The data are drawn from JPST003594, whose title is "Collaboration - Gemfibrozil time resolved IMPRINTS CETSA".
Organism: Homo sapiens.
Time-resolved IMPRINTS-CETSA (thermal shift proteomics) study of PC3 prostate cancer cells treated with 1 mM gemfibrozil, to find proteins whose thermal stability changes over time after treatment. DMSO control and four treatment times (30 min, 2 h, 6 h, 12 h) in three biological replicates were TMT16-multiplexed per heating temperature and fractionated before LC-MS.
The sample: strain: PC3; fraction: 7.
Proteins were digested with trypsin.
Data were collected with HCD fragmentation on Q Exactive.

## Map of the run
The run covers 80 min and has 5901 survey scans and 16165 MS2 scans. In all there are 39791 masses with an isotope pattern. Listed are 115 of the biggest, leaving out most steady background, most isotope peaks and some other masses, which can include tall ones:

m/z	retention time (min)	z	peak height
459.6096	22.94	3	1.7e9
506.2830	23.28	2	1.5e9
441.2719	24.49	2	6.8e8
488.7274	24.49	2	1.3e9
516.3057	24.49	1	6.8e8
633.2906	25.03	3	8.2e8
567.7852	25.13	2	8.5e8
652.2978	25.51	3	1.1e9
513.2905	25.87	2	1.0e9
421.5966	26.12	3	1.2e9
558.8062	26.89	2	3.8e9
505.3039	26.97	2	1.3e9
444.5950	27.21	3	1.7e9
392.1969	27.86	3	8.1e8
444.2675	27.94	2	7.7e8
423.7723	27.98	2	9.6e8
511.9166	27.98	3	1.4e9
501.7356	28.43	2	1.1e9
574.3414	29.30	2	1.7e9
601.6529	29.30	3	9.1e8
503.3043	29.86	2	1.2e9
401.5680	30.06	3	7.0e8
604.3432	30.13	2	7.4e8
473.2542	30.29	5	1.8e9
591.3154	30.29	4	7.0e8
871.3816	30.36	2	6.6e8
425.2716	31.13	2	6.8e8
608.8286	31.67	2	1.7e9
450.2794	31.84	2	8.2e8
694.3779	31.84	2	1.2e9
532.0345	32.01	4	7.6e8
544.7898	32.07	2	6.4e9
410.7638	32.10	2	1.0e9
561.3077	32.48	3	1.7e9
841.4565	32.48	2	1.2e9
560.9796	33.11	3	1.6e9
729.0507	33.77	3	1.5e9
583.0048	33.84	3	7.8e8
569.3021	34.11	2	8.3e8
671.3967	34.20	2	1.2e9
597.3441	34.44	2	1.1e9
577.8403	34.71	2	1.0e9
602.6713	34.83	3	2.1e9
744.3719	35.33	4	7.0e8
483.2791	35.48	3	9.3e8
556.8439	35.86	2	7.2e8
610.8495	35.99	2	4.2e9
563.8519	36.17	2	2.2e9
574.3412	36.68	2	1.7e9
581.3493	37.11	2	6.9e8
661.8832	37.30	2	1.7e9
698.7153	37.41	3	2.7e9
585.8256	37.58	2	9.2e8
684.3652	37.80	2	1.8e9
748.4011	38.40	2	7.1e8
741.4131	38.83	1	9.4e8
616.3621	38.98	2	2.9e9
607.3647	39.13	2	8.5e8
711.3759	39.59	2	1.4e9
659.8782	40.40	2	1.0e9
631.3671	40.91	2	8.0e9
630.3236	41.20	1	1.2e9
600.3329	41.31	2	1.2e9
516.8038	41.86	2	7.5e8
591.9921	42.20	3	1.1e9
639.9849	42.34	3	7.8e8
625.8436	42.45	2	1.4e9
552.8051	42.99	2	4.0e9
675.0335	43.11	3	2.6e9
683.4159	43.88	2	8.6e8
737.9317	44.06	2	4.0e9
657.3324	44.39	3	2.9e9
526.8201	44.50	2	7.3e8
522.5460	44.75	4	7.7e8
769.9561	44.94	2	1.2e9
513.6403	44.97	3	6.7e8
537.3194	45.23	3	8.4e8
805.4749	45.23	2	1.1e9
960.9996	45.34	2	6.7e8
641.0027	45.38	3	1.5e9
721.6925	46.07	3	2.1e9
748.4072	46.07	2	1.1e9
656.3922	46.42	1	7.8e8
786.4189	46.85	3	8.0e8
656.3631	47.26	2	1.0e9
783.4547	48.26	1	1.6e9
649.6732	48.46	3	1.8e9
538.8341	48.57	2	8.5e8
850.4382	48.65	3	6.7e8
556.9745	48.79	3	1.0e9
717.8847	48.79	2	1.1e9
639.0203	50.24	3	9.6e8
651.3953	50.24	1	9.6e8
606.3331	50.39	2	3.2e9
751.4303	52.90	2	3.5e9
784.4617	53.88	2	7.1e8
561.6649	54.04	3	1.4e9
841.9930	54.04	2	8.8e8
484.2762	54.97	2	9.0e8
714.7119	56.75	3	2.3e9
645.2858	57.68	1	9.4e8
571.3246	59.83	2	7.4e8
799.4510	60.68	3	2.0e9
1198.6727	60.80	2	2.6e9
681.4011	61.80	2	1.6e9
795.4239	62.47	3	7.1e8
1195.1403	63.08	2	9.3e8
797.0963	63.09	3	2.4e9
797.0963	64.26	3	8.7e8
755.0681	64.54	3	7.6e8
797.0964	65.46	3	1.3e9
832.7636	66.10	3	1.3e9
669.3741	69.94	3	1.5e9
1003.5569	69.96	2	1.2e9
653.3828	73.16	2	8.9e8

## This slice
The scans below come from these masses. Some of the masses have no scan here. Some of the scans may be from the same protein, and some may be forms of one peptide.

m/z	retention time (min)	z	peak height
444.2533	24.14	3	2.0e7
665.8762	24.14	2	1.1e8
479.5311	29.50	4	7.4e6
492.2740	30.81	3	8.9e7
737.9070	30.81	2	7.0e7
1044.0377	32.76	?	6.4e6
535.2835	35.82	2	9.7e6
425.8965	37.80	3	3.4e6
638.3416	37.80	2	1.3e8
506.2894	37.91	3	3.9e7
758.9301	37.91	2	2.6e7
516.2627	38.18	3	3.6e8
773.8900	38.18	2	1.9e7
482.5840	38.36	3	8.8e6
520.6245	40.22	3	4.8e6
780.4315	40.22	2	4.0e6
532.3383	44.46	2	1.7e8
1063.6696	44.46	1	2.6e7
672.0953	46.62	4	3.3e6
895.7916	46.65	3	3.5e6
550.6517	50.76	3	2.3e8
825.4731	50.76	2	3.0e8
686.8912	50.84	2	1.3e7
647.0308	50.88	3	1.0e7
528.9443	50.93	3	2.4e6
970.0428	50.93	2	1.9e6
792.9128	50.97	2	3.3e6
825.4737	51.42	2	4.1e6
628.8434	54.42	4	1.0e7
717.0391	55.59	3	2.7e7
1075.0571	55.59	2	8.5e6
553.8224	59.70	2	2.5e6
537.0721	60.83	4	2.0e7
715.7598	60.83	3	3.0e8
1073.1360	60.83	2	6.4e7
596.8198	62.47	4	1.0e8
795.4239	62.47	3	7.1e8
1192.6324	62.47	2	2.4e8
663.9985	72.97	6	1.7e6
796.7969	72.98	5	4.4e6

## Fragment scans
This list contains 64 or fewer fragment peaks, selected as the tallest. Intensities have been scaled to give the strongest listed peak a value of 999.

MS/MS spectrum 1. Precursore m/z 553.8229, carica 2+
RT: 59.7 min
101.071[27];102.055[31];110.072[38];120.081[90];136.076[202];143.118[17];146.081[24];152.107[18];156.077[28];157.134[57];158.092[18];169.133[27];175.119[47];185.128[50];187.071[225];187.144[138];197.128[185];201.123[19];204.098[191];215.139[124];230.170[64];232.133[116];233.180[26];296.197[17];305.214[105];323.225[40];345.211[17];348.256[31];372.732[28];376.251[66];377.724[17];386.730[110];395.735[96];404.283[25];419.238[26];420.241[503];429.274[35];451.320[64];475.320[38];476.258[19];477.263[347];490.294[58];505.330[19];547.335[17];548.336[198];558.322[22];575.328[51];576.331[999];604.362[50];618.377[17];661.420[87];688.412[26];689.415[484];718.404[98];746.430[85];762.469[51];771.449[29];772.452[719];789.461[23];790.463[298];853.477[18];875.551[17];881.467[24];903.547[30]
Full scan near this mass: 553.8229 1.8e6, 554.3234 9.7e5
Proposed peptide: [TMTpro]-DGVLTLAN, 0.98
Protein: Microtubule-associated protein 4 (MAP4, P27816)
Annotated peaks: int LA-CO (157.134), int LA (185.128), y(2)-NH3 (187.071), int LT-CO (187.144), int LT-H2O (197.128), y(2) (204.098), int LT (215.139), whole tag (305.214), b(1) (420.241), b(2) (477.263), a(3) (548.336), b(3)-H2O (558.322), b(3) (576.331), a(4) (661.420), b(4) (689.415), a(5) (762.469), b(5)-H2O (772.452), b(5) (790.463), a(6) (875.551), b(6) (903.547)

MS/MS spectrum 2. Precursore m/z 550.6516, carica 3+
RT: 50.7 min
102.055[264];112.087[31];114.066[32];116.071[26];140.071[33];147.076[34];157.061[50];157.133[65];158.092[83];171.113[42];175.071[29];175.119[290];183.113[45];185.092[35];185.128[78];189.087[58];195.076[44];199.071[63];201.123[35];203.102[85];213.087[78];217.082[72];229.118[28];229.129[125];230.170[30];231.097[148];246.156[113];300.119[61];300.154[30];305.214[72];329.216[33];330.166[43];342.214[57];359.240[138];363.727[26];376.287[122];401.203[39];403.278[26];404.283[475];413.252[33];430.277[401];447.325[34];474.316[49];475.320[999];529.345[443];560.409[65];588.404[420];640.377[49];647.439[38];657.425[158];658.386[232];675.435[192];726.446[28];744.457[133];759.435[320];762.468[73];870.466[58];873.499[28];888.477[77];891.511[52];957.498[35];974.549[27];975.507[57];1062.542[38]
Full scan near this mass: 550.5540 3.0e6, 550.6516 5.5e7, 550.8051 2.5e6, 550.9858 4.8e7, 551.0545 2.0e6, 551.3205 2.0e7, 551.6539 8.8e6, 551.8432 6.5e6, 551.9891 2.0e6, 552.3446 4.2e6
Proposed peptide: [TMTpro]-VALSSETEVALAR, 0.99
Protein: Microtubule-associated protein 4 (MAP4, P27816)
Annotated peaks: E immonium (102.055), R-NH3 immonium (112.087), int SS-CO (147.076), int SS-H2O (157.061), int AL-CO (157.133), y(1)-NH3 (158.092), int VA (171.113), int SS (175.071), y(1) (175.119), int LS-H2O (183.113), int AL (185.128), int SE-CO (189.087), int SE-H2O (199.071), int LS (201.123), int ET-CO (203.102), int ET-H2O (213.087), int SE (217.082), int EV (229.118), y(2)-NH3 (229.129), int ET (231.097), y(2) (246.156), int EVA (300.154), whole tag (305.214), int TEV (330.166), y(3)-NH3 (342.214), y(3) (359.240), a(1) (376.287), int TEVA (401.203), b(1) (404.283), y(4)-NH3 (413.252), y(4) (430.277), a(2) (447.325), b(2) (475.320), y(5) (529.345), a(3) (560.409), b(3) (588.404), y(6)-H2O (640.377), a(4) (647.439), b(4)-H2O (657.425), y(6) (658.386), b(4) (675.435), b(5)-H2O (744.457), y(7) (759.435), b(5) (762.468), y(8)-H2O (870.466), b(6)-H2O (873.499), y(8) (888.477), b(6) (891.511), y(9)-H2O (957.498), b(7)-H2O (974.549), y(9) (975.507), y(10) (1062.542)

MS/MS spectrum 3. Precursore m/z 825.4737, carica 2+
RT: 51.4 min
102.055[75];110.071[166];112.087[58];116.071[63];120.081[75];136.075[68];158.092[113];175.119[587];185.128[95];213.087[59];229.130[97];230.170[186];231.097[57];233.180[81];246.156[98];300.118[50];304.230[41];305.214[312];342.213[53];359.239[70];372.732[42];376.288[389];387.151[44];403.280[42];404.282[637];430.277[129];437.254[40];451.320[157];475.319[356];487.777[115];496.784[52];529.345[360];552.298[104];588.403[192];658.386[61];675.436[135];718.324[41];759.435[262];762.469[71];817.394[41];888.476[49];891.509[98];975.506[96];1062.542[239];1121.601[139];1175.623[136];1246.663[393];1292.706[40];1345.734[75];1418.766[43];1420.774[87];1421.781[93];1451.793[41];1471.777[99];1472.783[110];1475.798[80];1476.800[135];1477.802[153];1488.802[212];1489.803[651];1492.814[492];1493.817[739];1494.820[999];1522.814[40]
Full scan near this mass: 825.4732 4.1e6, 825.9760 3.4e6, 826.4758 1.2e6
Same neutral mass as scan 2, at another charge. Recurring here: that scan's y(3), y(4), y(5), y(6), y(7), y(8), y(9) and y(10).
Proposed peptide: [TMTpro]-VALSSETEVALAR, 0.99
Protein: Microtubule-associated protein 4 (MAP4, P27816)
Annotated peaks: E immonium (102.055), R-NH3 immonium (112.087), y(1)-NH3 (158.092), y(1) (175.119), int AL (185.128), int ET-H2O (213.087), y(2)-NH3 (229.130), int ET (231.097), y(2) (246.156), whole tag (305.214), y(3)-NH3 (342.213), y(3) (359.239), a(1) (376.288), b(1) (404.282), y(4) (430.277), b(2) (475.319), y(5) (529.345), b(3) (588.403), y(6) (658.386), b(4) (675.436), y(7) (759.435), b(5) (762.469), y(8) (888.476), b(6) (891.509), y(9) (975.506), y(10) (1062.542), b(8) (1121.601), y(11) (1175.623), y(12) (1246.663)

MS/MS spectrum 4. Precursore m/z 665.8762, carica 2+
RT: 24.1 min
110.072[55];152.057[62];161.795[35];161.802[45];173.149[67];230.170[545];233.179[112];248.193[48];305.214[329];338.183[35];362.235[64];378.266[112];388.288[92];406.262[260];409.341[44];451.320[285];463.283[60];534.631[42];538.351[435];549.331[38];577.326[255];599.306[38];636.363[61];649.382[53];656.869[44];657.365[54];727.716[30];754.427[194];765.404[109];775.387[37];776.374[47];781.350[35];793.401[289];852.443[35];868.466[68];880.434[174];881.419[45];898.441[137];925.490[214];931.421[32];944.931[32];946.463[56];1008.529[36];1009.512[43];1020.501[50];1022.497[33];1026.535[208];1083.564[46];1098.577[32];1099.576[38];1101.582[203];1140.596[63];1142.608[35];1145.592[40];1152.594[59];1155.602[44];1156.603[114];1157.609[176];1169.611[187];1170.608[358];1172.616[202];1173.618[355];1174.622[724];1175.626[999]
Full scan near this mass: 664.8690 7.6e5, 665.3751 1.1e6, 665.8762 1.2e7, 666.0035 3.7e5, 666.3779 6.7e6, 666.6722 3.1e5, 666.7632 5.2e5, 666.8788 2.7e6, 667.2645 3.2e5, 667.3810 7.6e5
Proposed peptide: [TMTpro]-TGNSESK[TMTpro], 0.98
Protein: Microtubule-associated protein 4 (MAP4, P27816)
Annotated peaks: whole tag (305.214), a(1) (378.266), b(1) (406.262), y(1) (451.320), b(2) (463.283), y(2) (538.351), a(3) (549.331), b(3) (577.326), y(3)-H2O (649.382), precursor-H2O++ (656.869), precursor-NH3++ (657.365), y(4) (754.427), a(5) (765.404), b(5)-H2O (775.387), b(5)-NH3 (776.374), b(5) (793.401), a(6) (852.443), y(5) (868.466), b(6) (880.434), y(6) (925.490)

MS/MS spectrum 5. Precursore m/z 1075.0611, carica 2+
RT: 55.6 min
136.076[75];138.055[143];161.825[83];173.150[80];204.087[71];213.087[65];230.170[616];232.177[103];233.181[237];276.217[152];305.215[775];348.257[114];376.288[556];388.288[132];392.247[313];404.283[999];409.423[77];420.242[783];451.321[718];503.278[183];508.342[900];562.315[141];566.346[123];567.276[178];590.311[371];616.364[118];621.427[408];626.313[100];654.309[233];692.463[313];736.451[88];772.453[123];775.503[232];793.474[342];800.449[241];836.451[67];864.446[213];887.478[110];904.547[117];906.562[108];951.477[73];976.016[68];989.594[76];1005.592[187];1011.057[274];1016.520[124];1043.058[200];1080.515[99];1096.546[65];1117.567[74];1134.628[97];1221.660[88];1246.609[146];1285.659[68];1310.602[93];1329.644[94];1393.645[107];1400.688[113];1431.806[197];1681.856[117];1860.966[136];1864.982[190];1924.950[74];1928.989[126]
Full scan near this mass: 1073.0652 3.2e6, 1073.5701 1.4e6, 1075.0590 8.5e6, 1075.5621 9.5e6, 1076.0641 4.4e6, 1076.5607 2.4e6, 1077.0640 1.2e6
Proposed peptide: [TMTpro]-DM[Oxidation]SPLSETEM[Oxidation]ALGK[TMTpro], 0.90
Protein: Microtubule-associated protein 4 (MAP4, P27816)
Annotated peaks: whole tag (305.215), a(1) (392.247), b(1) (420.242), y(1) (451.321), b(2)-CH4SO (503.278), y(2) (508.342), b(2) (567.276), b(3)-CH4SO (590.311), y(3) (621.427), a(3) (626.313), b(3) (654.309), y(4) (692.463), y(5)-CH4SO (775.503), b(5)-CH4SO (800.449), a(5) (836.451), b(5) (864.446), b(6)-CH4SO (887.478), y(6)-CH4SO (904.547), b(6) (951.477), y(7)-CH4SO (1005.592), b(7)-CH4SO (1016.520), precursor-CH4SO++ (1043.058), b(7) (1080.515), b(8)-CH4SO (1117.567), y(8)-CH4SO (1134.628), y(9)-CH4SO (1221.660), b(9)-CH4SO (1246.609), y(9) (1285.659), b(9) (1310.602), b(10)-CH4SO (1393.645), y(11)-CH4SO (1431.806)
Looks chimeric with: [TMTpro]-VPDSTYEM[Oxidation]IGGLDK[TMTpro], charge 2, m/z 1075.07; its peaks: y(2) (566.346), b(3) (616.364), y(4) (736.451), y(5) (793.474), y(6) (906.562), b(7) (1096.546)

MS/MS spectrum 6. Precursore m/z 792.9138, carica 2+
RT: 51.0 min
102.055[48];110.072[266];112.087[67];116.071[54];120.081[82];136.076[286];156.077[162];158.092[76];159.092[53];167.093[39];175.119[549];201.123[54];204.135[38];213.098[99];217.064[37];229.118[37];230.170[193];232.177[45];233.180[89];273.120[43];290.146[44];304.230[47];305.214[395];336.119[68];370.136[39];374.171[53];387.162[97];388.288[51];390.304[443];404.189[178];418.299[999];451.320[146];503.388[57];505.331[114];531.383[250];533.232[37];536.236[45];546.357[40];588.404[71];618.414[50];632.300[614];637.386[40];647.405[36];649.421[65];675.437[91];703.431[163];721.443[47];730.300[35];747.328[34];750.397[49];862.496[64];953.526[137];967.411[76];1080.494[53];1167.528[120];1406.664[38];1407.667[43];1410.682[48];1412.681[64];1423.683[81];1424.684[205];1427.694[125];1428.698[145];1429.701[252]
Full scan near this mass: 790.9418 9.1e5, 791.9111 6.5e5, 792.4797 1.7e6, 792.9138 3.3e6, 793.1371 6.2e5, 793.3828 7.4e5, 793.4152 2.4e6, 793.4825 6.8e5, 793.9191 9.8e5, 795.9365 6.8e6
Proposed peptide: [TMTpro]-ISLGYDVENDR, 0.99
Protein: Alpha-actinin-4 (ACTN4, O43707)
Annotated peaks: E immonium (102.055), R-NH3 immonium (112.087), Y immonium (136.076), y(1)-NH3 (158.092), y(1) (175.119), int SL (201.123), int VE (229.118), y(2)-NH3 (273.120), y(2) (290.146), whole tag (305.214), int GYD (336.119), y(6)++ (374.171), y(3)-NH3 (387.162), a(1) (390.304), y(3) (404.189), b(1) (418.299), b(2) (505.331), y(4) (533.232), b(3) (618.414), y(5) (632.300), b(4) (675.437), y(6)-NH3 (730.300), y(6) (747.328), b(6) (953.526), y(8) (967.411), y(9) (1080.494), y(10) (1167.528)

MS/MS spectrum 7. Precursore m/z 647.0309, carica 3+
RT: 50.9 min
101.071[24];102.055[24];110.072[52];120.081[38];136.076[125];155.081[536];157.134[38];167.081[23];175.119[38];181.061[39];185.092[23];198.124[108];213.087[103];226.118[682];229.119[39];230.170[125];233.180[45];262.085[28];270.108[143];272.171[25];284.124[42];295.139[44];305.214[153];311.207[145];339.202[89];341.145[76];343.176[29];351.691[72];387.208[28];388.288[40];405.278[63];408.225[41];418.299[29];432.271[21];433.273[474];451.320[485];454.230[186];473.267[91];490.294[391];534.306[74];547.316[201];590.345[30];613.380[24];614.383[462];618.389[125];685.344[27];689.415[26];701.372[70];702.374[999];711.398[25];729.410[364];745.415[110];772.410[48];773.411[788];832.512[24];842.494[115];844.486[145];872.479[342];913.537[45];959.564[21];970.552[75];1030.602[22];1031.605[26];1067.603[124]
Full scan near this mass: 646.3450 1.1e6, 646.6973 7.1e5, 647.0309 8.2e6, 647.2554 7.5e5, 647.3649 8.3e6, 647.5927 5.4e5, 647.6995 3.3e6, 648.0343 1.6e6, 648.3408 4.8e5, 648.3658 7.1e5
Proposed peptide: [TMTpro]-QGPDAVPGALDYK[TMTpro], 0.99
Protein: Alpha-actinin-4 (ACTN4, O43707)
Annotated peaks: Q immonium (101.071), Y immonium (136.076), int GP (155.081), int PD-CO (185.092), int PD (213.087), int PGA (226.118), int LD (229.119), int GPD (270.108), int PDA (284.124), whole tag (305.214), int PGAL (339.202), int GPDA (341.145), a(1) (405.278), b(1) (433.273), y(1) (451.320), int PGALD (454.230), b(2)-NH3 (473.267), b(2) (490.294), y(7)++ (534.306), y(2) (614.383), b(4)-NH3 (685.344), b(4) (702.374), y(3)-H2O (711.398), y(3) (729.410), a(5) (745.415), b(5) (773.411), y(4) (842.494), a(6) (844.486), b(6) (872.479), y(5) (913.537), y(6) (970.552), y(7) (1067.603)

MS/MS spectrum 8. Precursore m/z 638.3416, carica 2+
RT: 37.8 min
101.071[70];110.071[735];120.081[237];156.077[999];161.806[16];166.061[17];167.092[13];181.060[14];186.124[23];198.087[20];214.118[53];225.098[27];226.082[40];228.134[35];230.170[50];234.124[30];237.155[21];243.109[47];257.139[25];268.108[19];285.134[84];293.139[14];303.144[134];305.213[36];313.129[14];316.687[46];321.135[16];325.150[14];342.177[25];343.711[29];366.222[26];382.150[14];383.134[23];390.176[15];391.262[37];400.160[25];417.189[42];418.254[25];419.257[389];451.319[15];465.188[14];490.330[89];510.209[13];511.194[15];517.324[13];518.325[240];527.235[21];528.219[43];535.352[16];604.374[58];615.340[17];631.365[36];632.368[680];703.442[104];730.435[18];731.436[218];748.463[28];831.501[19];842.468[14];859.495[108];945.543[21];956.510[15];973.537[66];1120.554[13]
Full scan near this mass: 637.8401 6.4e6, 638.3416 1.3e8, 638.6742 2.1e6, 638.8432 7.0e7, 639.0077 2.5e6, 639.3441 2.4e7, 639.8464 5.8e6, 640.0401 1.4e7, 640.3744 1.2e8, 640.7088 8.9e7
Proposed peptide: [TMTpro]-NVNVQNFH, 0.99
Protein: Alpha-actinin-4 (ACTN4, O43707) (or a close relative)
Annotated peaks: Q immonium (101.071), H immonium (110.071), F immonium (120.081), y(1) (156.077), int VN-CO (186.124), int VN (214.118), int VQ (228.134), int QN (243.109), y(2)-H2O (285.134), y(2) (303.144), whole tag (305.213), int NVQ (342.177), int QNF (390.176), a(1) (391.262), y(3)-NH3 (400.160), y(3) (417.189), b(1) (419.257), a(2) (490.330), b(2) (518.325), y(4)-H2O (527.235), y(4)-NH3 (528.219), a(3) (604.374), b(3)-NH3 (615.340), b(3) (632.368), a(4) (703.442), b(4) (731.436), a(5) (831.501), b(5)-NH3 (842.468), b(5) (859.495), a(6) (945.543), b(6)-NH3 (956.510), b(6) (973.537)

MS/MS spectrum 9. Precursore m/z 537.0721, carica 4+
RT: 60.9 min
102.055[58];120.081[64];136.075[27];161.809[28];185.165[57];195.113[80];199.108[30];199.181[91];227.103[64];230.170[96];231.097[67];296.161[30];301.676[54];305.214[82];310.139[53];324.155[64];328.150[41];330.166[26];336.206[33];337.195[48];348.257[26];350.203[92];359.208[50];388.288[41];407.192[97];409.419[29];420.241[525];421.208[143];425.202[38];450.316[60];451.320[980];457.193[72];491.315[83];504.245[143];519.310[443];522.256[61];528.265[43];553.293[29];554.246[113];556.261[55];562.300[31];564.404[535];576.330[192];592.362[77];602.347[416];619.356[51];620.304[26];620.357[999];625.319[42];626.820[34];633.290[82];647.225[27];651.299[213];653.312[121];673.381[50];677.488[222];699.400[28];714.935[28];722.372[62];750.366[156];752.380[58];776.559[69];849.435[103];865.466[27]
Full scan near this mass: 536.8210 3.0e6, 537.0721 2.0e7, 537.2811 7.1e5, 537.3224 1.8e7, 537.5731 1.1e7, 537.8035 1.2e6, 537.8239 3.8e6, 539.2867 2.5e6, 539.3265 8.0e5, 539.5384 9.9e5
Proposed peptide: [TMTpro]-DVTPPPETEVVLIK[TMTpro], 0.99
Protein: Microtubule-associated protein 4 (MAP4, P27816)
Annotated peaks: E immonium (102.055), int PP (195.113), int TP (199.108), int PE (227.103), int ET (231.097), int TPP (296.161), whole tag (305.214), int PET-H2O (310.139), int PPE (324.155), int PET (328.150), int TEV (330.166), b(1) (420.241), int PPPE (421.208), int PPET (425.202), y(1) (451.320), int PETE (457.193), a(2) (491.315), b(2) (519.310), int PPPET (522.256), int PPETE (554.246), int PETEV (556.261), y(2) (564.404), a(3) (592.362), b(3)-H2O (602.347), b(3) (620.357), int PPPETE (651.299), int PPETEV (653.312), y(3) (677.488), b(4)-H2O (699.400), y(10)++ (714.935), y(4) (776.559)

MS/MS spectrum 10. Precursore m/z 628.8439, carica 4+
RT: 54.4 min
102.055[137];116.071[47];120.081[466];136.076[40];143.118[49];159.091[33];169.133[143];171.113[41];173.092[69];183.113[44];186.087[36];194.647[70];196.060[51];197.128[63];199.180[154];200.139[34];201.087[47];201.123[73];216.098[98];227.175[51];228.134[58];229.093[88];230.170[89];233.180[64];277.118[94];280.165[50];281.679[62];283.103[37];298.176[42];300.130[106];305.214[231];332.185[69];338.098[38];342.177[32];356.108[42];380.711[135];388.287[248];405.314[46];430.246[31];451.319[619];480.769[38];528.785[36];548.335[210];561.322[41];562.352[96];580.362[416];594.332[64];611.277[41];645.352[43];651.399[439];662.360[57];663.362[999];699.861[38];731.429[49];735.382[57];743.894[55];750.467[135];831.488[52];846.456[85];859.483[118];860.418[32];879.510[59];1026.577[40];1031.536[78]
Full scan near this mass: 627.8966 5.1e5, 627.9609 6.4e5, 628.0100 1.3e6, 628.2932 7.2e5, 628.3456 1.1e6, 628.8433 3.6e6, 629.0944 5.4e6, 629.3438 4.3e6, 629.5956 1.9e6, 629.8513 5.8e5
Proposed peptide: K[TMTpro]DDPVTNLNNAFEVAEK[TMTpro], 0.75; else [TMTpro]-KDDPVTNLNNAFEVAEK[TMTpro], 0.25
Protein: Alpha-actinin-4 (ACTN4, O43707)
Annotated peaks (best match): E immonium (102.055), F immonium (120.081), int VA-CO (143.118), int PV-CO (169.133), int VA (171.113), int AE-CO (173.092), int VT-H2O (183.113), int NA (186.087), int PV (197.128), int NL-CO (200.139), int AE (201.087), int VT (201.123), int TN (216.098), int NL (228.134), int NN (229.093), int FE (277.118), int PVT-H2O (280.165), y(2)-H2O++ (281.679), int PVT (298.176), int NNA (300.130), whole tag (305.214), b(3)++ (332.185), int NLN (342.177), b(4)++ (380.711), a(1) (405.314), b(5)++ (430.246), y(1) (451.319), b(6)++ (480.769), b(7)-H2O++ (528.785), b(2) (548.335), y(2)-H2O (562.352), y(2) (580.362), b(8)++ (594.332), b(3)-H2O (645.352), y(3) (651.399), b(3) (663.362), b(10)-NH3++ (699.861), b(11)-NH3++ (735.382), b(11)++ (743.894), y(4) (750.467), a(5) (831.488), b(5) (859.483), y(5) (879.510), y(6) (1026.577)

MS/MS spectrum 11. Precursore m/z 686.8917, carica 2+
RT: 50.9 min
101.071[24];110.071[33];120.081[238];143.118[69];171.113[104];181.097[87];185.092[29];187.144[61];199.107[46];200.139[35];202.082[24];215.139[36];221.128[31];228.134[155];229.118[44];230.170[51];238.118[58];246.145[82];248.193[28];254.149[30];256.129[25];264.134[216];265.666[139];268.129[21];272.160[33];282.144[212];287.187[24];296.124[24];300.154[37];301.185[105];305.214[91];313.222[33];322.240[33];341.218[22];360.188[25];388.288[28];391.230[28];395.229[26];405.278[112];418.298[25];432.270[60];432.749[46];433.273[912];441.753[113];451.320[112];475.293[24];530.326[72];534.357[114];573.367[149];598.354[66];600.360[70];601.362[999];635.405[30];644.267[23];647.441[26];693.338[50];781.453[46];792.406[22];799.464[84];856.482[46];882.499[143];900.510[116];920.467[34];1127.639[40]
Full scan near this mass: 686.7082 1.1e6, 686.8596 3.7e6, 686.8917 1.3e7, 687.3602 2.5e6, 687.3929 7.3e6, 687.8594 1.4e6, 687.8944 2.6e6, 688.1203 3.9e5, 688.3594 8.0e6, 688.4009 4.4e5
Proposed peptide: [TMTpro]-QPAPTTIGGLN, 0.99
Protein: Microtubule-associated protein 4 (MAP4, P27816)
Annotated peaks: Q immonium (101.071), int IG-CO (143.118), int IG (171.113), int PT-H2O (181.097), int TI-CO (187.144), int PT (199.107), int TI (215.139), y(2)-H2O (228.134), y(2)-NH3 (229.118), y(2) (246.145), int TIG-H2O (254.149), int TIG (272.160), int PTT-H2O (282.144), int PTT (300.154), whole tag (305.214), int IGGL (341.218), y(4) (360.188), a(1) (405.278), b(1) (433.273), b(2) (530.326), a(3) (573.367), b(3) (601.362), b(5)-H2O (781.453), b(5) (799.464), b(6)-H2O (882.499), b(6) (900.510), b(9) (1127.639)

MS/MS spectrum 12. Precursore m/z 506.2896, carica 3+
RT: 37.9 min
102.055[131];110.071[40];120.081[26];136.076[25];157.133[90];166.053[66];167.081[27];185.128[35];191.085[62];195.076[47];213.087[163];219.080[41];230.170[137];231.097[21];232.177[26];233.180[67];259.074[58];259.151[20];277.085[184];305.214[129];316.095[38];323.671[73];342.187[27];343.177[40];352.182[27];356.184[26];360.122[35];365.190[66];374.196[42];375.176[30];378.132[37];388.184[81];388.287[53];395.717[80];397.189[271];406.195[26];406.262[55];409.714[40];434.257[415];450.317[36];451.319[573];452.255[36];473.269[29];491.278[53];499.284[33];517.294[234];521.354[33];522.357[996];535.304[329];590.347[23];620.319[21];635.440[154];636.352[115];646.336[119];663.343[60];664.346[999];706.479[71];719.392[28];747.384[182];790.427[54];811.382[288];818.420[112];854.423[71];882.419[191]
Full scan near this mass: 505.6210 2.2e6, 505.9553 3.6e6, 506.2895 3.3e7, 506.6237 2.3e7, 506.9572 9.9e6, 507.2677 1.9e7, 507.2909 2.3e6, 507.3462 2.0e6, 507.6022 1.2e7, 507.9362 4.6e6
Proposed peptide: [TMTpro]-ETEM[Oxidation]ALAK[TMTpro], 0.99
Protein: Microtubule-associated protein 4 (MAP4, P27816)
Annotated peaks: E immonium (102.055), int AL-CO (157.133), int AL (185.128), int M[Oxidation]A-CO (191.085), int TE-H2O (213.087), int M[Oxidation]A (219.080), int TE (231.097), int EM[Oxidation]-H2O (259.074), int EM[Oxidation] (277.085), whole tag (305.214), int TEM[Oxidation]-H2O (360.122), int TEM[Oxidation] (378.132), a(1) (406.262), b(1) (434.257), y(1) (451.319), b(2)-H2O (517.294), y(2) (522.357), b(2) (535.304), y(3) (635.440), a(3) (636.352), b(3)-H2O (646.336), b(3) (664.346), y(4) (706.479), b(4)-CH4SO (747.384), b(4) (811.382), b(5)-CH4SO (818.420), a(5) (854.423), b(5) (882.419)

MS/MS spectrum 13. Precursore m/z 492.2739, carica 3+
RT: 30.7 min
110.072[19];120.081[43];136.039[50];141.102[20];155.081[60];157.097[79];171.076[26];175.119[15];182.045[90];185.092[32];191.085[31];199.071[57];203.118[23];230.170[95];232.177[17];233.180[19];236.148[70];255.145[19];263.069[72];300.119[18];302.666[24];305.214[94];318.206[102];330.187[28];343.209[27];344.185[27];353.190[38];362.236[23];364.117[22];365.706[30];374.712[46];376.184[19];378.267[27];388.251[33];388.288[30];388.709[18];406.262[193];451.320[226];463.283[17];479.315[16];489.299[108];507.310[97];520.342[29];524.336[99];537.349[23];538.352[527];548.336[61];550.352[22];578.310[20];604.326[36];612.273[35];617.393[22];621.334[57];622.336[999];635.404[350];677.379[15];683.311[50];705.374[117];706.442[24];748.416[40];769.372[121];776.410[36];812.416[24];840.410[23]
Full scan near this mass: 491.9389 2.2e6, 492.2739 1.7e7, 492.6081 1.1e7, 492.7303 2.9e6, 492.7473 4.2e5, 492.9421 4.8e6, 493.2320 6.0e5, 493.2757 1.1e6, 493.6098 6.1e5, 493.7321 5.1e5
Proposed peptide: [TMTpro]-TTDM[Oxidation]APSK[TMTpro], 0.99
Protein: Microtubule-associated protein 4 (MAP4, P27816)
Annotated peaks: int PS-CO (157.097), int PS (185.092), int DM[Oxidation] (263.069), whole tag (305.214), y(3)++ (318.206), int TDM[Oxidation] (364.117), a(1) (378.267), b(1) (406.262), y(1) (451.320), a(2) (479.315), b(2)-H2O (489.299), b(2) (507.310), y(2)-H2O (520.342), y(2) (538.352), b(3)-H2O (604.326), y(3)-H2O (617.393), b(3) (622.336), y(3) (635.404), b(4)-CH4SO (705.374), y(4) (706.442), b(4) (769.372), b(5)-CH4SO (776.410), a(5) (812.416), b(5) (840.410)

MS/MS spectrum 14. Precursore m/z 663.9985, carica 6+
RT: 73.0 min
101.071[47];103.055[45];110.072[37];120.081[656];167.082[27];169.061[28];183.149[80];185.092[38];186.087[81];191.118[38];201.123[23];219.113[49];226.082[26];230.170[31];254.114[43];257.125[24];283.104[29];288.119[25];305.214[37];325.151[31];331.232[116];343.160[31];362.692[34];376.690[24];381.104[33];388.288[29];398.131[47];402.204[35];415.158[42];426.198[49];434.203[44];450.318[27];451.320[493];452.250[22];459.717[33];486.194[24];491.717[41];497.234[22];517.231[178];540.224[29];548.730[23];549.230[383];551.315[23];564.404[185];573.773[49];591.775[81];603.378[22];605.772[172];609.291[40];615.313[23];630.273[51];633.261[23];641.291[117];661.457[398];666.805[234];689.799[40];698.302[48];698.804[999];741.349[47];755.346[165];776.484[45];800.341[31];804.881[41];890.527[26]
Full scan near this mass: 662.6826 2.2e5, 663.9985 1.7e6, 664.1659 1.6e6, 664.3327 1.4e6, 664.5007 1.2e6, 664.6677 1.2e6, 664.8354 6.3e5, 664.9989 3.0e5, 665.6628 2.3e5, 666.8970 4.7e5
Proposed peptide: [TMTpro]-M[Oxidation]YHDDDLADLVFPSSATADTSIFAGQNDPLK[TMTpro], 0.99
Protein: Microtubule-associated protein 4 (MAP4, P27816)
Annotated peaks: Q immonium (101.071), H immonium (110.072), F immonium (120.081), int PS-H2O (167.082), int PS (185.092), int GQ (186.087), int FA-CO (191.118), int SI (201.123), int FA (219.113), int AGQ (257.125), int TAD (288.119), whole tag (305.214), y(3)++ (331.232), int PSSA (343.160), b(3)++ (376.690), int GQND (415.158), b(4)++ (434.203), y(1) (451.320), b(1) (452.250), b(5)++ (491.717), b(6)-H2O++ (540.224), b(6)++ (549.230), b(2)-CH4SO (551.315), y(2) (564.404), b(7)++ (605.772), b(2) (615.313), b(8)++ (641.291), y(3) (661.457), b(9)-H2O++ (689.799), b(9)++ (698.804), b(10)++ (755.346), y(4) (776.484), b(11)++ (804.881), y(5) (890.527)

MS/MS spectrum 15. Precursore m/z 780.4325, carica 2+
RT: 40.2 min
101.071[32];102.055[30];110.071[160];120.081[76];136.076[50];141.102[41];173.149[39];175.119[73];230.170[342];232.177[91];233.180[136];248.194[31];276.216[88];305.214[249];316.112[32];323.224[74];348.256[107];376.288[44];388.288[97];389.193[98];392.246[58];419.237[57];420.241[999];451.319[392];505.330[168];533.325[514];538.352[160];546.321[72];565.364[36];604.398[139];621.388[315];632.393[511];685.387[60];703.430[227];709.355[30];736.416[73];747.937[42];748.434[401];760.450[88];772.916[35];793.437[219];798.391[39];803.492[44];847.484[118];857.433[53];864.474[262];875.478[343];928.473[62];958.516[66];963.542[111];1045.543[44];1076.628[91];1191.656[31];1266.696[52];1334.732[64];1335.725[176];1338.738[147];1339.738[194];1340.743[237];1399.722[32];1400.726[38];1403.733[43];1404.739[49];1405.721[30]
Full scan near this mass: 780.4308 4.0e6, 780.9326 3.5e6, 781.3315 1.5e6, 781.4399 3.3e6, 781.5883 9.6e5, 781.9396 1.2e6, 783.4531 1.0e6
Proposed peptide: [TMTpro]-DIVAGDM[Oxidation]SK[TMTpro], 0.99
Protein: Lymphocyte-specific protein 1 (LSP1, P33241)
Annotated peaks: whole tag (305.214), a(1) (392.246), b(1) (420.241), y(1) (451.319), a(2) (505.330), b(2) (533.325), y(2) (538.352), a(3) (604.398), y(3)-CH4SO (621.388), b(3) (632.393), y(3) (685.387), b(4) (703.430), y(4)-CH4SO (736.416), precursor-CH4SO++ (748.434), b(5) (760.450), y(5)-CH4SO (793.437), a(6) (847.484), y(5) (857.433), y(6)-CH4SO (864.474), b(6) (875.478), y(6) (928.473), b(7)-CH4SO (958.516), y(7)-CH4SO (963.542), b(8)-CH4SO (1045.543), y(8)-CH4SO (1076.628)

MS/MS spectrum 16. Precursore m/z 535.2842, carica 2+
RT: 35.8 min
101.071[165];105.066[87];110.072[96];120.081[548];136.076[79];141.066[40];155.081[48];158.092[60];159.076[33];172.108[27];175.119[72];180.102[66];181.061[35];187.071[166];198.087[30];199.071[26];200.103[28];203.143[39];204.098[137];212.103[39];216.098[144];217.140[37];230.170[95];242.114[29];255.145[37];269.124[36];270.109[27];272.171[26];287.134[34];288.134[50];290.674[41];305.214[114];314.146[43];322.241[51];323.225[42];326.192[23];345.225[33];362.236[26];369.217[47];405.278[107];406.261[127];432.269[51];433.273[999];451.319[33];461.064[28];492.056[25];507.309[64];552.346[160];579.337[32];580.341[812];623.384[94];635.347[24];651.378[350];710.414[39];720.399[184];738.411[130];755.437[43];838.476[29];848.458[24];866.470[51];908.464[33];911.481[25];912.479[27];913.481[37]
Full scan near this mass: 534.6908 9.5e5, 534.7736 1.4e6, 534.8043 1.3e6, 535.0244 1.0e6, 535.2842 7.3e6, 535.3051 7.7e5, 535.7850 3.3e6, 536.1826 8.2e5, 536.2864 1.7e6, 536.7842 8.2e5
Proposed peptide: [TMTpro]-QFASQAN, 0.95
Protein: Alpha-actinin-4 (ACTN4, O43707)
Annotated peaks: Q immonium (101.071), F immonium (120.081), int AS-H2O (141.066), int AS (159.076), int QA-CO (172.108), y(2)-NH3 (187.071), int SQ-H2O (198.087), int QA (200.103), y(2) (204.098), int SQ (216.098), int ASQ-H2O (269.124), int ASQ (287.134), whole tag (305.214), y(3)-H2O (314.146), a(1) (405.278), b(1) (433.273), a(2) (552.346), b(2) (580.341), a(3) (623.384), b(3) (651.378), a(4) (710.414), b(4)-H2O (720.399), b(4) (738.411), a(5) (838.476), b(5)-H2O (848.458), b(5) (866.470)

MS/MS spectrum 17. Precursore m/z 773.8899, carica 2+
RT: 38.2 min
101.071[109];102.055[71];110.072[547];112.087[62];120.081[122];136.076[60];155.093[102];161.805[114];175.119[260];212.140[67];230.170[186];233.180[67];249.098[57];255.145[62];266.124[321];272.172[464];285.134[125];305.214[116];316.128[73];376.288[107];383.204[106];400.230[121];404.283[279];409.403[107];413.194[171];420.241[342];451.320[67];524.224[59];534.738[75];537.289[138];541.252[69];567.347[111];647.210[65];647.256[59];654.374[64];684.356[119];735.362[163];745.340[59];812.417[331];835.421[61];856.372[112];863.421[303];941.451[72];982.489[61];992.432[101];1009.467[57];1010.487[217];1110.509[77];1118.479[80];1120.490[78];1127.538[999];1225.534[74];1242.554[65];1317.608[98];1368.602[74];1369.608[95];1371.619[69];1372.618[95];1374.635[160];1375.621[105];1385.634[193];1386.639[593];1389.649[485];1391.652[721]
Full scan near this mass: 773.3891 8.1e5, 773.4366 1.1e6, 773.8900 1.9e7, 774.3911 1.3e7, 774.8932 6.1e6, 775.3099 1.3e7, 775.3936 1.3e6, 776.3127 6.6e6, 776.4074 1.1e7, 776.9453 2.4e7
Proposed peptide: [TMTpro]-DWEQFHQPR, 0.99
Protein: dCTP pyrophosphatase 1 (DCTPP1, Q9H773)
Annotated peaks: Q immonium (101.071), E immonium (102.055), H immonium (110.072), R-NH3 immonium (112.087), F immonium (120.081), y(1) (175.119), y(2)-NH3 (255.145), int HQ (266.124), y(2) (272.172), int FH (285.134), whole tag (305.214), int WE (316.128), y(3)-NH3 (383.204), y(3) (400.230), int QFH (413.194), b(1) (420.241), y(4) (537.289), int QFHQ (541.252), y(5) (684.356), b(3) (735.362), y(6) (812.417), a(4) (835.421), b(4) (863.421), y(7) (941.451), a(5) (982.489), b(5) (1010.487), y(8)-NH3 (1110.509), y(8) (1127.538)

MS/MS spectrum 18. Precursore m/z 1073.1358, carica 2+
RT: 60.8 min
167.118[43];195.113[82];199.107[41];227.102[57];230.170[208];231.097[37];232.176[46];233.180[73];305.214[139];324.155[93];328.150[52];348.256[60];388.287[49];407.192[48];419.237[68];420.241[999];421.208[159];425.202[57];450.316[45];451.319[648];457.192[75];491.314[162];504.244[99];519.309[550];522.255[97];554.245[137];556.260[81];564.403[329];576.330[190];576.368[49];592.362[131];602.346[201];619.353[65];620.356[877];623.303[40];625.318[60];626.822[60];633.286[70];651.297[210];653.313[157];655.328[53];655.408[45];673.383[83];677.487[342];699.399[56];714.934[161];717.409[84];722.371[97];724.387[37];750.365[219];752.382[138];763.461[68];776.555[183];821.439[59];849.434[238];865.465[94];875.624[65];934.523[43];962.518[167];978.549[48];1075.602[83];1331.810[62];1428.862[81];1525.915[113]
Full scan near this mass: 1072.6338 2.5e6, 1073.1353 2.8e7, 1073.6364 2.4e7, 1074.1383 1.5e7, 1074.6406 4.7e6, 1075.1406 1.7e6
The same neutral mass as scan 9, at another charge and at about the same time. Shared peaks include scan 9's b(1), b(2), b(3), y(1), y(2), y(3), y(4) and y(10)++.
Proposed peptide: [TMTpro]-DVTPPPETEVVLIK[TMTpro], 0.99
Protein: Microtubule-associated protein 4 (MAP4, P27816)
Annotated peaks: int PP-CO (167.118), int PP (195.113), int TP (199.107), int PE (227.102), int ET (231.097), whole tag (305.214), int PPE (324.155), int PET (328.150), b(1) (420.241), int PPPE (421.208), int PPET (425.202), y(1) (451.319), int PETE (457.192), a(2) (491.314), b(2) (519.309), int PPPET (522.255), int PPETE (554.245), int PETEV (556.260), y(2) (564.403), a(3) (592.362), b(3)-H2O (602.346), b(3) (620.356), int PPPETE (651.297), int PPETEV (653.313), int PETEVV (655.328), y(3) (677.487), b(4)-H2O (699.399), y(10)++ (714.934), b(4) (717.409), y(11)++ (763.461), y(4) (776.555), y(5) (875.624), y(9) (1331.810), y(10) (1428.862), y(11) (1525.915)

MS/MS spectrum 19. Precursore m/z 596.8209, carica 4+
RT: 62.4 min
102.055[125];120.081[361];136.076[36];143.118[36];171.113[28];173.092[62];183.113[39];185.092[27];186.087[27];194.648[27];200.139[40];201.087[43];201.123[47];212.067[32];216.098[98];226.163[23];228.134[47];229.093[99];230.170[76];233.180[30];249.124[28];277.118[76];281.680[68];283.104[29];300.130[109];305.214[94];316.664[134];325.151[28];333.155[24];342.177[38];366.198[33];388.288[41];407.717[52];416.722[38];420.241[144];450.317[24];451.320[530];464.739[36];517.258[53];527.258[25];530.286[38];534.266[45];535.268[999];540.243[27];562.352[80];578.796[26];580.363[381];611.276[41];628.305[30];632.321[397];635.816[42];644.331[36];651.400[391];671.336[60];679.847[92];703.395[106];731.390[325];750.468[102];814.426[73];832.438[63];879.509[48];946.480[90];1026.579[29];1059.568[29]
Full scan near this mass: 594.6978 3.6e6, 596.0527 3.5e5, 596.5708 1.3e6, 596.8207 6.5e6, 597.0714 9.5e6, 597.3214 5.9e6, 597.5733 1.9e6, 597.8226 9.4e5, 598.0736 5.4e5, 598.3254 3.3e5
Proposed peptide: [TMTpro]-DDPVTNLNNAFEVAEK[TMTpro], 0.99
Protein: Alpha-actinin-4 (ACTN4, O43707)
Annotated peaks: E immonium (102.055), F immonium (120.081), int VA-CO (143.118), int VA (171.113), int AE-CO (173.092), int VT-H2O (183.113), int NA (186.087), int NL-CO (200.139), int AE (201.087), int VT (201.123), int TN (216.098), y(1)++ (226.163), int NL (228.134), int NN (229.093), int FE-CO (249.124), int FE (277.118), y(2)-H2O++ (281.680), int NNA (300.130), whole tag (305.214), int NAF (333.155), int NLN (342.177), b(1) (420.241), y(1) (451.320), b(2)-H2O (517.258), b(2) (535.268), y(2)-H2O (562.352), y(2) (580.363), b(3) (632.321), y(3) (651.400), a(4) (703.395), b(4) (731.390), y(4) (750.468), b(5)-H2O (814.426), b(5) (832.438), y(5) (879.509), b(6) (946.480), y(6) (1026.579), b(7) (1059.568)

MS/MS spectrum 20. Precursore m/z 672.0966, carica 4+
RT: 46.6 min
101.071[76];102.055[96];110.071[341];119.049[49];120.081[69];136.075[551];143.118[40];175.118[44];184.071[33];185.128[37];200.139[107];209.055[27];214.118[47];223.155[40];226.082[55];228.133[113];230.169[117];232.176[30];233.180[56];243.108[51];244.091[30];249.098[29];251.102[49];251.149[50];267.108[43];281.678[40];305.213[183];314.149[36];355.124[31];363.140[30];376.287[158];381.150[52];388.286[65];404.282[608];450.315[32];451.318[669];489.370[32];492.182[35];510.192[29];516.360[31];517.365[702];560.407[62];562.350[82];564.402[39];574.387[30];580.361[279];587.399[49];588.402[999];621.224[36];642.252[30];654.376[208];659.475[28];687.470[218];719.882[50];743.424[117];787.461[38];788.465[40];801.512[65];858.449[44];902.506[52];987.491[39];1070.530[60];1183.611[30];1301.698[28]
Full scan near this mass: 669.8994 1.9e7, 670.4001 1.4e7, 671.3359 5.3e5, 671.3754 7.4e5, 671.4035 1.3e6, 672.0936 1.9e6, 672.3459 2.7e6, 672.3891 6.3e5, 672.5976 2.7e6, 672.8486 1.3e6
Proposed peptide: [TMTpro]-VLAVNQENEHLM[Oxidation]EDYEK[TMTpro], 0.99
Protein: Alpha-actinin-4 (ACTN4, O43707)
Annotated peaks: Q immonium (101.071), E immonium (102.055), H immonium (110.071), Y immonium (136.075), int LA (185.128), int VN (214.118), int HL-CO (223.155), int EN-H2O (226.082), int NQ (243.108), int EN (244.091), int EH-H2O (249.098), int HL (251.149), int EH (267.108), y(2)-H2O++ (281.678), whole tag (305.213), int NEH-H2O (363.140), a(1) (376.287), int NEH (381.150), b(1) (404.282), y(1) (451.318), a(2) (489.370), int ENEH (510.192), b(2) (517.365), a(3) (560.407), y(2)-H2O (562.350), y(2) (580.361), b(3) (588.402), a(4) (659.475), b(4) (687.470), b(10)++ (719.882), y(3) (743.424), b(5) (801.512), y(4) (858.449), y(5) (987.491), y(6)-CH4SO (1070.530), y(7)-CH4SO (1183.611), b(9) (1301.698)

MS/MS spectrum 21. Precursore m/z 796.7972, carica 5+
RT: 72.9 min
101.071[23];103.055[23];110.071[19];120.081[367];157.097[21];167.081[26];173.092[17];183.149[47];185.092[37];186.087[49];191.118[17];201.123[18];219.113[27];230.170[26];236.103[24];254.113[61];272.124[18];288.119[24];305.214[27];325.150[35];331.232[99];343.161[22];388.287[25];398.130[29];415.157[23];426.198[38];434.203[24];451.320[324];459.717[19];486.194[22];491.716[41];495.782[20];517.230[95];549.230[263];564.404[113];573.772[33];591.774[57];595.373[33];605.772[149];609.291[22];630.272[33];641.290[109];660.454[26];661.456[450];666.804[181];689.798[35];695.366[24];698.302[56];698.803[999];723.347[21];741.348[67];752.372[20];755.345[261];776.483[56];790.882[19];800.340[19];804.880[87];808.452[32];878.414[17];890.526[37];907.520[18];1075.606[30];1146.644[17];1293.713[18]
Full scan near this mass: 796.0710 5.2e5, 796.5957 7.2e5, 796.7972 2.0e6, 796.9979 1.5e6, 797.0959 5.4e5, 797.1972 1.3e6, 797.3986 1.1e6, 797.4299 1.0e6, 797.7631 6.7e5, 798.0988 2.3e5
Proposed peptide: [TMTpro]-M[Oxidation]YHDDDLADLVFPSSATADTSIFAGQNDPLK[TMTpro] with an M+1 precursor, 0.98
Protein: Microtubule-associated protein 4 (MAP4, P27816)
Annotated peaks: Q immonium (101.071), H immonium (110.071), F immonium (120.081), int PS-CO (157.097), int PS-H2O (167.081), int AT (173.092), int PS (185.092), int GQ (186.087), int FA-CO (191.118), int SI (201.123), int FA (219.113), int PSS-H2O (254.113), int PSS (272.124), int TAD (288.119), whole tag (305.214), y(3)++ (331.232), int PSSA (343.161), int GQND (415.157), b(4)++ (434.203), y(1) (451.320), b(5)++ (491.716), b(6)++ (549.230), y(2) (564.404), b(7)++ (605.772), b(8)++ (641.290), y(3) (661.456), b(9)-H2O++ (689.798), b(9)++ (698.803), b(3) (752.372), b(10)++ (755.345), y(4) (776.483), b(11)++ (804.880), b(12)++ (878.414), y(5) (890.526), y(7) (1075.606), y(8) (1146.644), y(9) (1293.713)

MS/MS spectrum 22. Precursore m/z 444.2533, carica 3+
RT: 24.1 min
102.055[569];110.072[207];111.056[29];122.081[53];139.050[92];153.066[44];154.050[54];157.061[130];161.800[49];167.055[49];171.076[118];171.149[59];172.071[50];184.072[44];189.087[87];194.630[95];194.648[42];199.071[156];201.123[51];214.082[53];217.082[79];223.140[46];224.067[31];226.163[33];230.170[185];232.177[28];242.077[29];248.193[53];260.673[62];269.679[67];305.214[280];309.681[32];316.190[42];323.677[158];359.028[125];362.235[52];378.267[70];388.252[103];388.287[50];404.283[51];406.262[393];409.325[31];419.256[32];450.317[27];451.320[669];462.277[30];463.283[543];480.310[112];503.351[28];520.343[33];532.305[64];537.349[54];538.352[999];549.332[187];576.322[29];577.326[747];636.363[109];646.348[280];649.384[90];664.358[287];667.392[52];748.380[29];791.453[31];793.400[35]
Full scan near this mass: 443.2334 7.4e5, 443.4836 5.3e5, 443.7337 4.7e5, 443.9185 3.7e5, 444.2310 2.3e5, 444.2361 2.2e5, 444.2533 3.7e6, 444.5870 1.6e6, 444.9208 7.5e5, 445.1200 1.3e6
Same neutral mass as scan 4, in a different charge state and at about the same time. Shared peaks include scan 4's b(1), b(2), b(3), b(5), y(1) and y(2).
Proposed peptide: [TMTpro]-TGNSESK[TMTpro], 0.99
Protein: Microtubule-associated protein 4 (MAP4, P27816)
Annotated peaks: E immonium (102.055), int GN (172.071), int SE-CO (189.087), int SE-H2O (199.071), int SE (217.082), y(1)++ (226.163), y(2)-H2O++ (260.673), y(2)++ (269.679), whole tag (305.214), a(1) (378.267), b(1) (406.262), y(1) (451.320), b(2) (463.283), y(2)-H2O (520.343), y(2) (538.352), a(3) (549.332), b(3) (577.326), a(4) (636.363), b(4)-H2O (646.348), y(3)-H2O (649.384), b(4) (664.358), y(3) (667.392), b(5) (793.400)

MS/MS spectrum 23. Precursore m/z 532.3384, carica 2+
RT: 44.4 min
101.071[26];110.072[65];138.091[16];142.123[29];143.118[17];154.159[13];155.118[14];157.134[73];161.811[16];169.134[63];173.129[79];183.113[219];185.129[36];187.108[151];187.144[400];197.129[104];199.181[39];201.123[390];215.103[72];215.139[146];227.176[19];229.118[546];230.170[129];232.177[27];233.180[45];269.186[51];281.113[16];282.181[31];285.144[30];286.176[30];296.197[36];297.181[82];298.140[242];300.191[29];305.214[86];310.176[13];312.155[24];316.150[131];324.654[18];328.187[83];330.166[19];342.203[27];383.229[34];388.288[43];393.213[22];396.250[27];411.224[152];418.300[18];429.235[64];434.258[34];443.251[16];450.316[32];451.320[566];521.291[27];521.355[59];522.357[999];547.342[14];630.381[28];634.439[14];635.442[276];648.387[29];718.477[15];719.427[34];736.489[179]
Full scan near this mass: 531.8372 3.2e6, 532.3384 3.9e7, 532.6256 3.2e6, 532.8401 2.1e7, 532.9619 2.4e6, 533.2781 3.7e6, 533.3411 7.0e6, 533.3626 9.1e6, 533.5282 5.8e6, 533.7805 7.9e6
Proposed peptide: LDVTLAK[TMTpro], 0.98
Protein: Microtubule-associated protein 4 (MAP4, P27816)
Annotated peaks: int LA-CO (157.134), int LA (185.129), int DV-CO (187.108), int TL-CO (187.144), int TL-H2O (197.129), a(2) (201.123), int DV (215.103), int TL (215.139), b(2) (229.118), int TLA (286.176), int DVT-H2O (298.140), a(3) (300.191), whole tag (305.214), b(3)-H2O (310.176), int DVT (316.150), b(3) (328.187), b(4)-H2O (411.224), b(4) (429.235), y(1) (451.320), y(2) (522.357), y(3) (635.442), y(4)-H2O (718.477), y(4) (736.489)

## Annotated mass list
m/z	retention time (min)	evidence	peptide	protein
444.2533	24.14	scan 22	[TMTpro]-TGNSESK[TMTpro]	MAP4
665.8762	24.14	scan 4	[TMTpro]-TGNSESK[TMTpro]	MAP4
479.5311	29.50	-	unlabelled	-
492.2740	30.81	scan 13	[TMTpro]-TTDM[Oxidation]APSK[TMTpro]	MAP4
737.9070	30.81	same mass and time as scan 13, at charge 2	[TMTpro]-TTDM[Oxidation]APSK[TMTpro]	MAP4
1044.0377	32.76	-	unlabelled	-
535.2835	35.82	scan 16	[TMTpro]-QFASQAN	ACTN4
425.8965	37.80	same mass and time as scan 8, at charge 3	[TMTpro]-NVNVQNFH	ACTN4 (or a close relative)
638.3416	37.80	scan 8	[TMTpro]-NVNVQNFH	ACTN4 (or a close relative)
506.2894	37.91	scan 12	[TMTpro]-ETEM[Oxidation]ALAK[TMTpro]	MAP4
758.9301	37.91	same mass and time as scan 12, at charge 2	[TMTpro]-ETEM[Oxidation]ALAK[TMTpro]	MAP4
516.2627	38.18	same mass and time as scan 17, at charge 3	[TMTpro]-DWEQFHQPR	DCTPP1
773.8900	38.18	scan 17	[TMTpro]-DWEQFHQPR	DCTPP1
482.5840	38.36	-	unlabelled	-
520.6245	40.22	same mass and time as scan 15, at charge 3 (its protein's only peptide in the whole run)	[TMTpro]-DIVAGDM[Oxidation]SK[TMTpro]	LSP1 (rests on one peptide)
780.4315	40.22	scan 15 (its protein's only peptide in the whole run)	[TMTpro]-DIVAGDM[Oxidation]SK[TMTpro]	LSP1 (rests on one peptide)
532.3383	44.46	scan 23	LDVTLAK[TMTpro]	MAP4
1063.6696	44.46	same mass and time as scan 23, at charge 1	LDVTLAK[TMTpro]	MAP4
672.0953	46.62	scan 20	[TMTpro]-VLAVNQENEHLM[Oxidation]EDYEK[TMTpro]	ACTN4
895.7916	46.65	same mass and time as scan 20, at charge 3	[TMTpro]-VLAVNQENEHLM[Oxidation]EDYEK[TMTpro]	ACTN4
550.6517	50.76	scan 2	[TMTpro]-VALSSETEVALAR	MAP4
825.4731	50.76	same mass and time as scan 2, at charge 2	[TMTpro]-VALSSETEVALAR	MAP4
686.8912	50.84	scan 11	[TMTpro]-QPAPTTIGGLN	MAP4
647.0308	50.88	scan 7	[TMTpro]-QGPDAVPGALDYK[TMTpro]	ACTN4
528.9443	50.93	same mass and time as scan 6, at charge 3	[TMTpro]-ISLGYDVENDR	ACTN4
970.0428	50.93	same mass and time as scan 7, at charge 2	[TMTpro]-QGPDAVPGALDYK[TMTpro]	ACTN4
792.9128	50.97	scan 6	[TMTpro]-ISLGYDVENDR	ACTN4
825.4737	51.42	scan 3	[TMTpro]-VALSSETEVALAR	MAP4
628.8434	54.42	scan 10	K[TMTpro]DDPVTNLNNAFEVAEK[TMTpro] (site uncertain)	ACTN4
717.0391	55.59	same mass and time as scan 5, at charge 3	[TMTpro]-DM[Oxidation]SPLSETEM[Oxidation]ALGK[TMTpro]	MAP4
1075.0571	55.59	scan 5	[TMTpro]-DM[Oxidation]SPLSETEM[Oxidation]ALGK[TMTpro]	MAP4
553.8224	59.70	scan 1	[TMTpro]-DGVLTLAN	MAP4
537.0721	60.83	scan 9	[TMTpro]-DVTPPPETEVVLIK[TMTpro]	MAP4
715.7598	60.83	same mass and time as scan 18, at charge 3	[TMTpro]-DVTPPPETEVVLIK[TMTpro]	MAP4
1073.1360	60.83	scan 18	[TMTpro]-DVTPPPETEVVLIK[TMTpro]	MAP4
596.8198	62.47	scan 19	[TMTpro]-DDPVTNLNNAFEVAEK[TMTpro]	ACTN4
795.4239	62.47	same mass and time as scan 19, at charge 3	[TMTpro]-DDPVTNLNNAFEVAEK[TMTpro]	ACTN4
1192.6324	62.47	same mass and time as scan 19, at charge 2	[TMTpro]-DDPVTNLNNAFEVAEK[TMTpro]	ACTN4
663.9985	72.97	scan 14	[TMTpro]-M[Oxidation]YHDDDLADLVFPSSATADTSIFAGQNDPLK[TMTpro]	MAP4
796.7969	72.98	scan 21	[TMTpro]-M[Oxidation]YHDDDLADLVFPSSATADTSIFAGQNDPLK[TMTpro] with an M+1 precursor	MAP4

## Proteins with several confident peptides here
- Scans 1, 2, 3, 4, 5, 9, 11, 12, 13, 14, 18, 21, 22 and 23: 10 peptides of Microtubule-associated protein 4 (MAP4, P27816). These scans cover residues 57-63, 143-173, 247-262, 284-290, 436-448, 505-532, 561-568 and 727-737 of its 1152 residues.
- Scans 6, 7, 8, 10, 16, 19 and 20: 7 peptides of Alpha-actinin-4 (ACTN4, O43707). These scans cover residues 182-189, 217-233, 284-300, 653-659, 795-805 and 887-899 of its 911 residues. 1 of the peptides could also come from a close relative.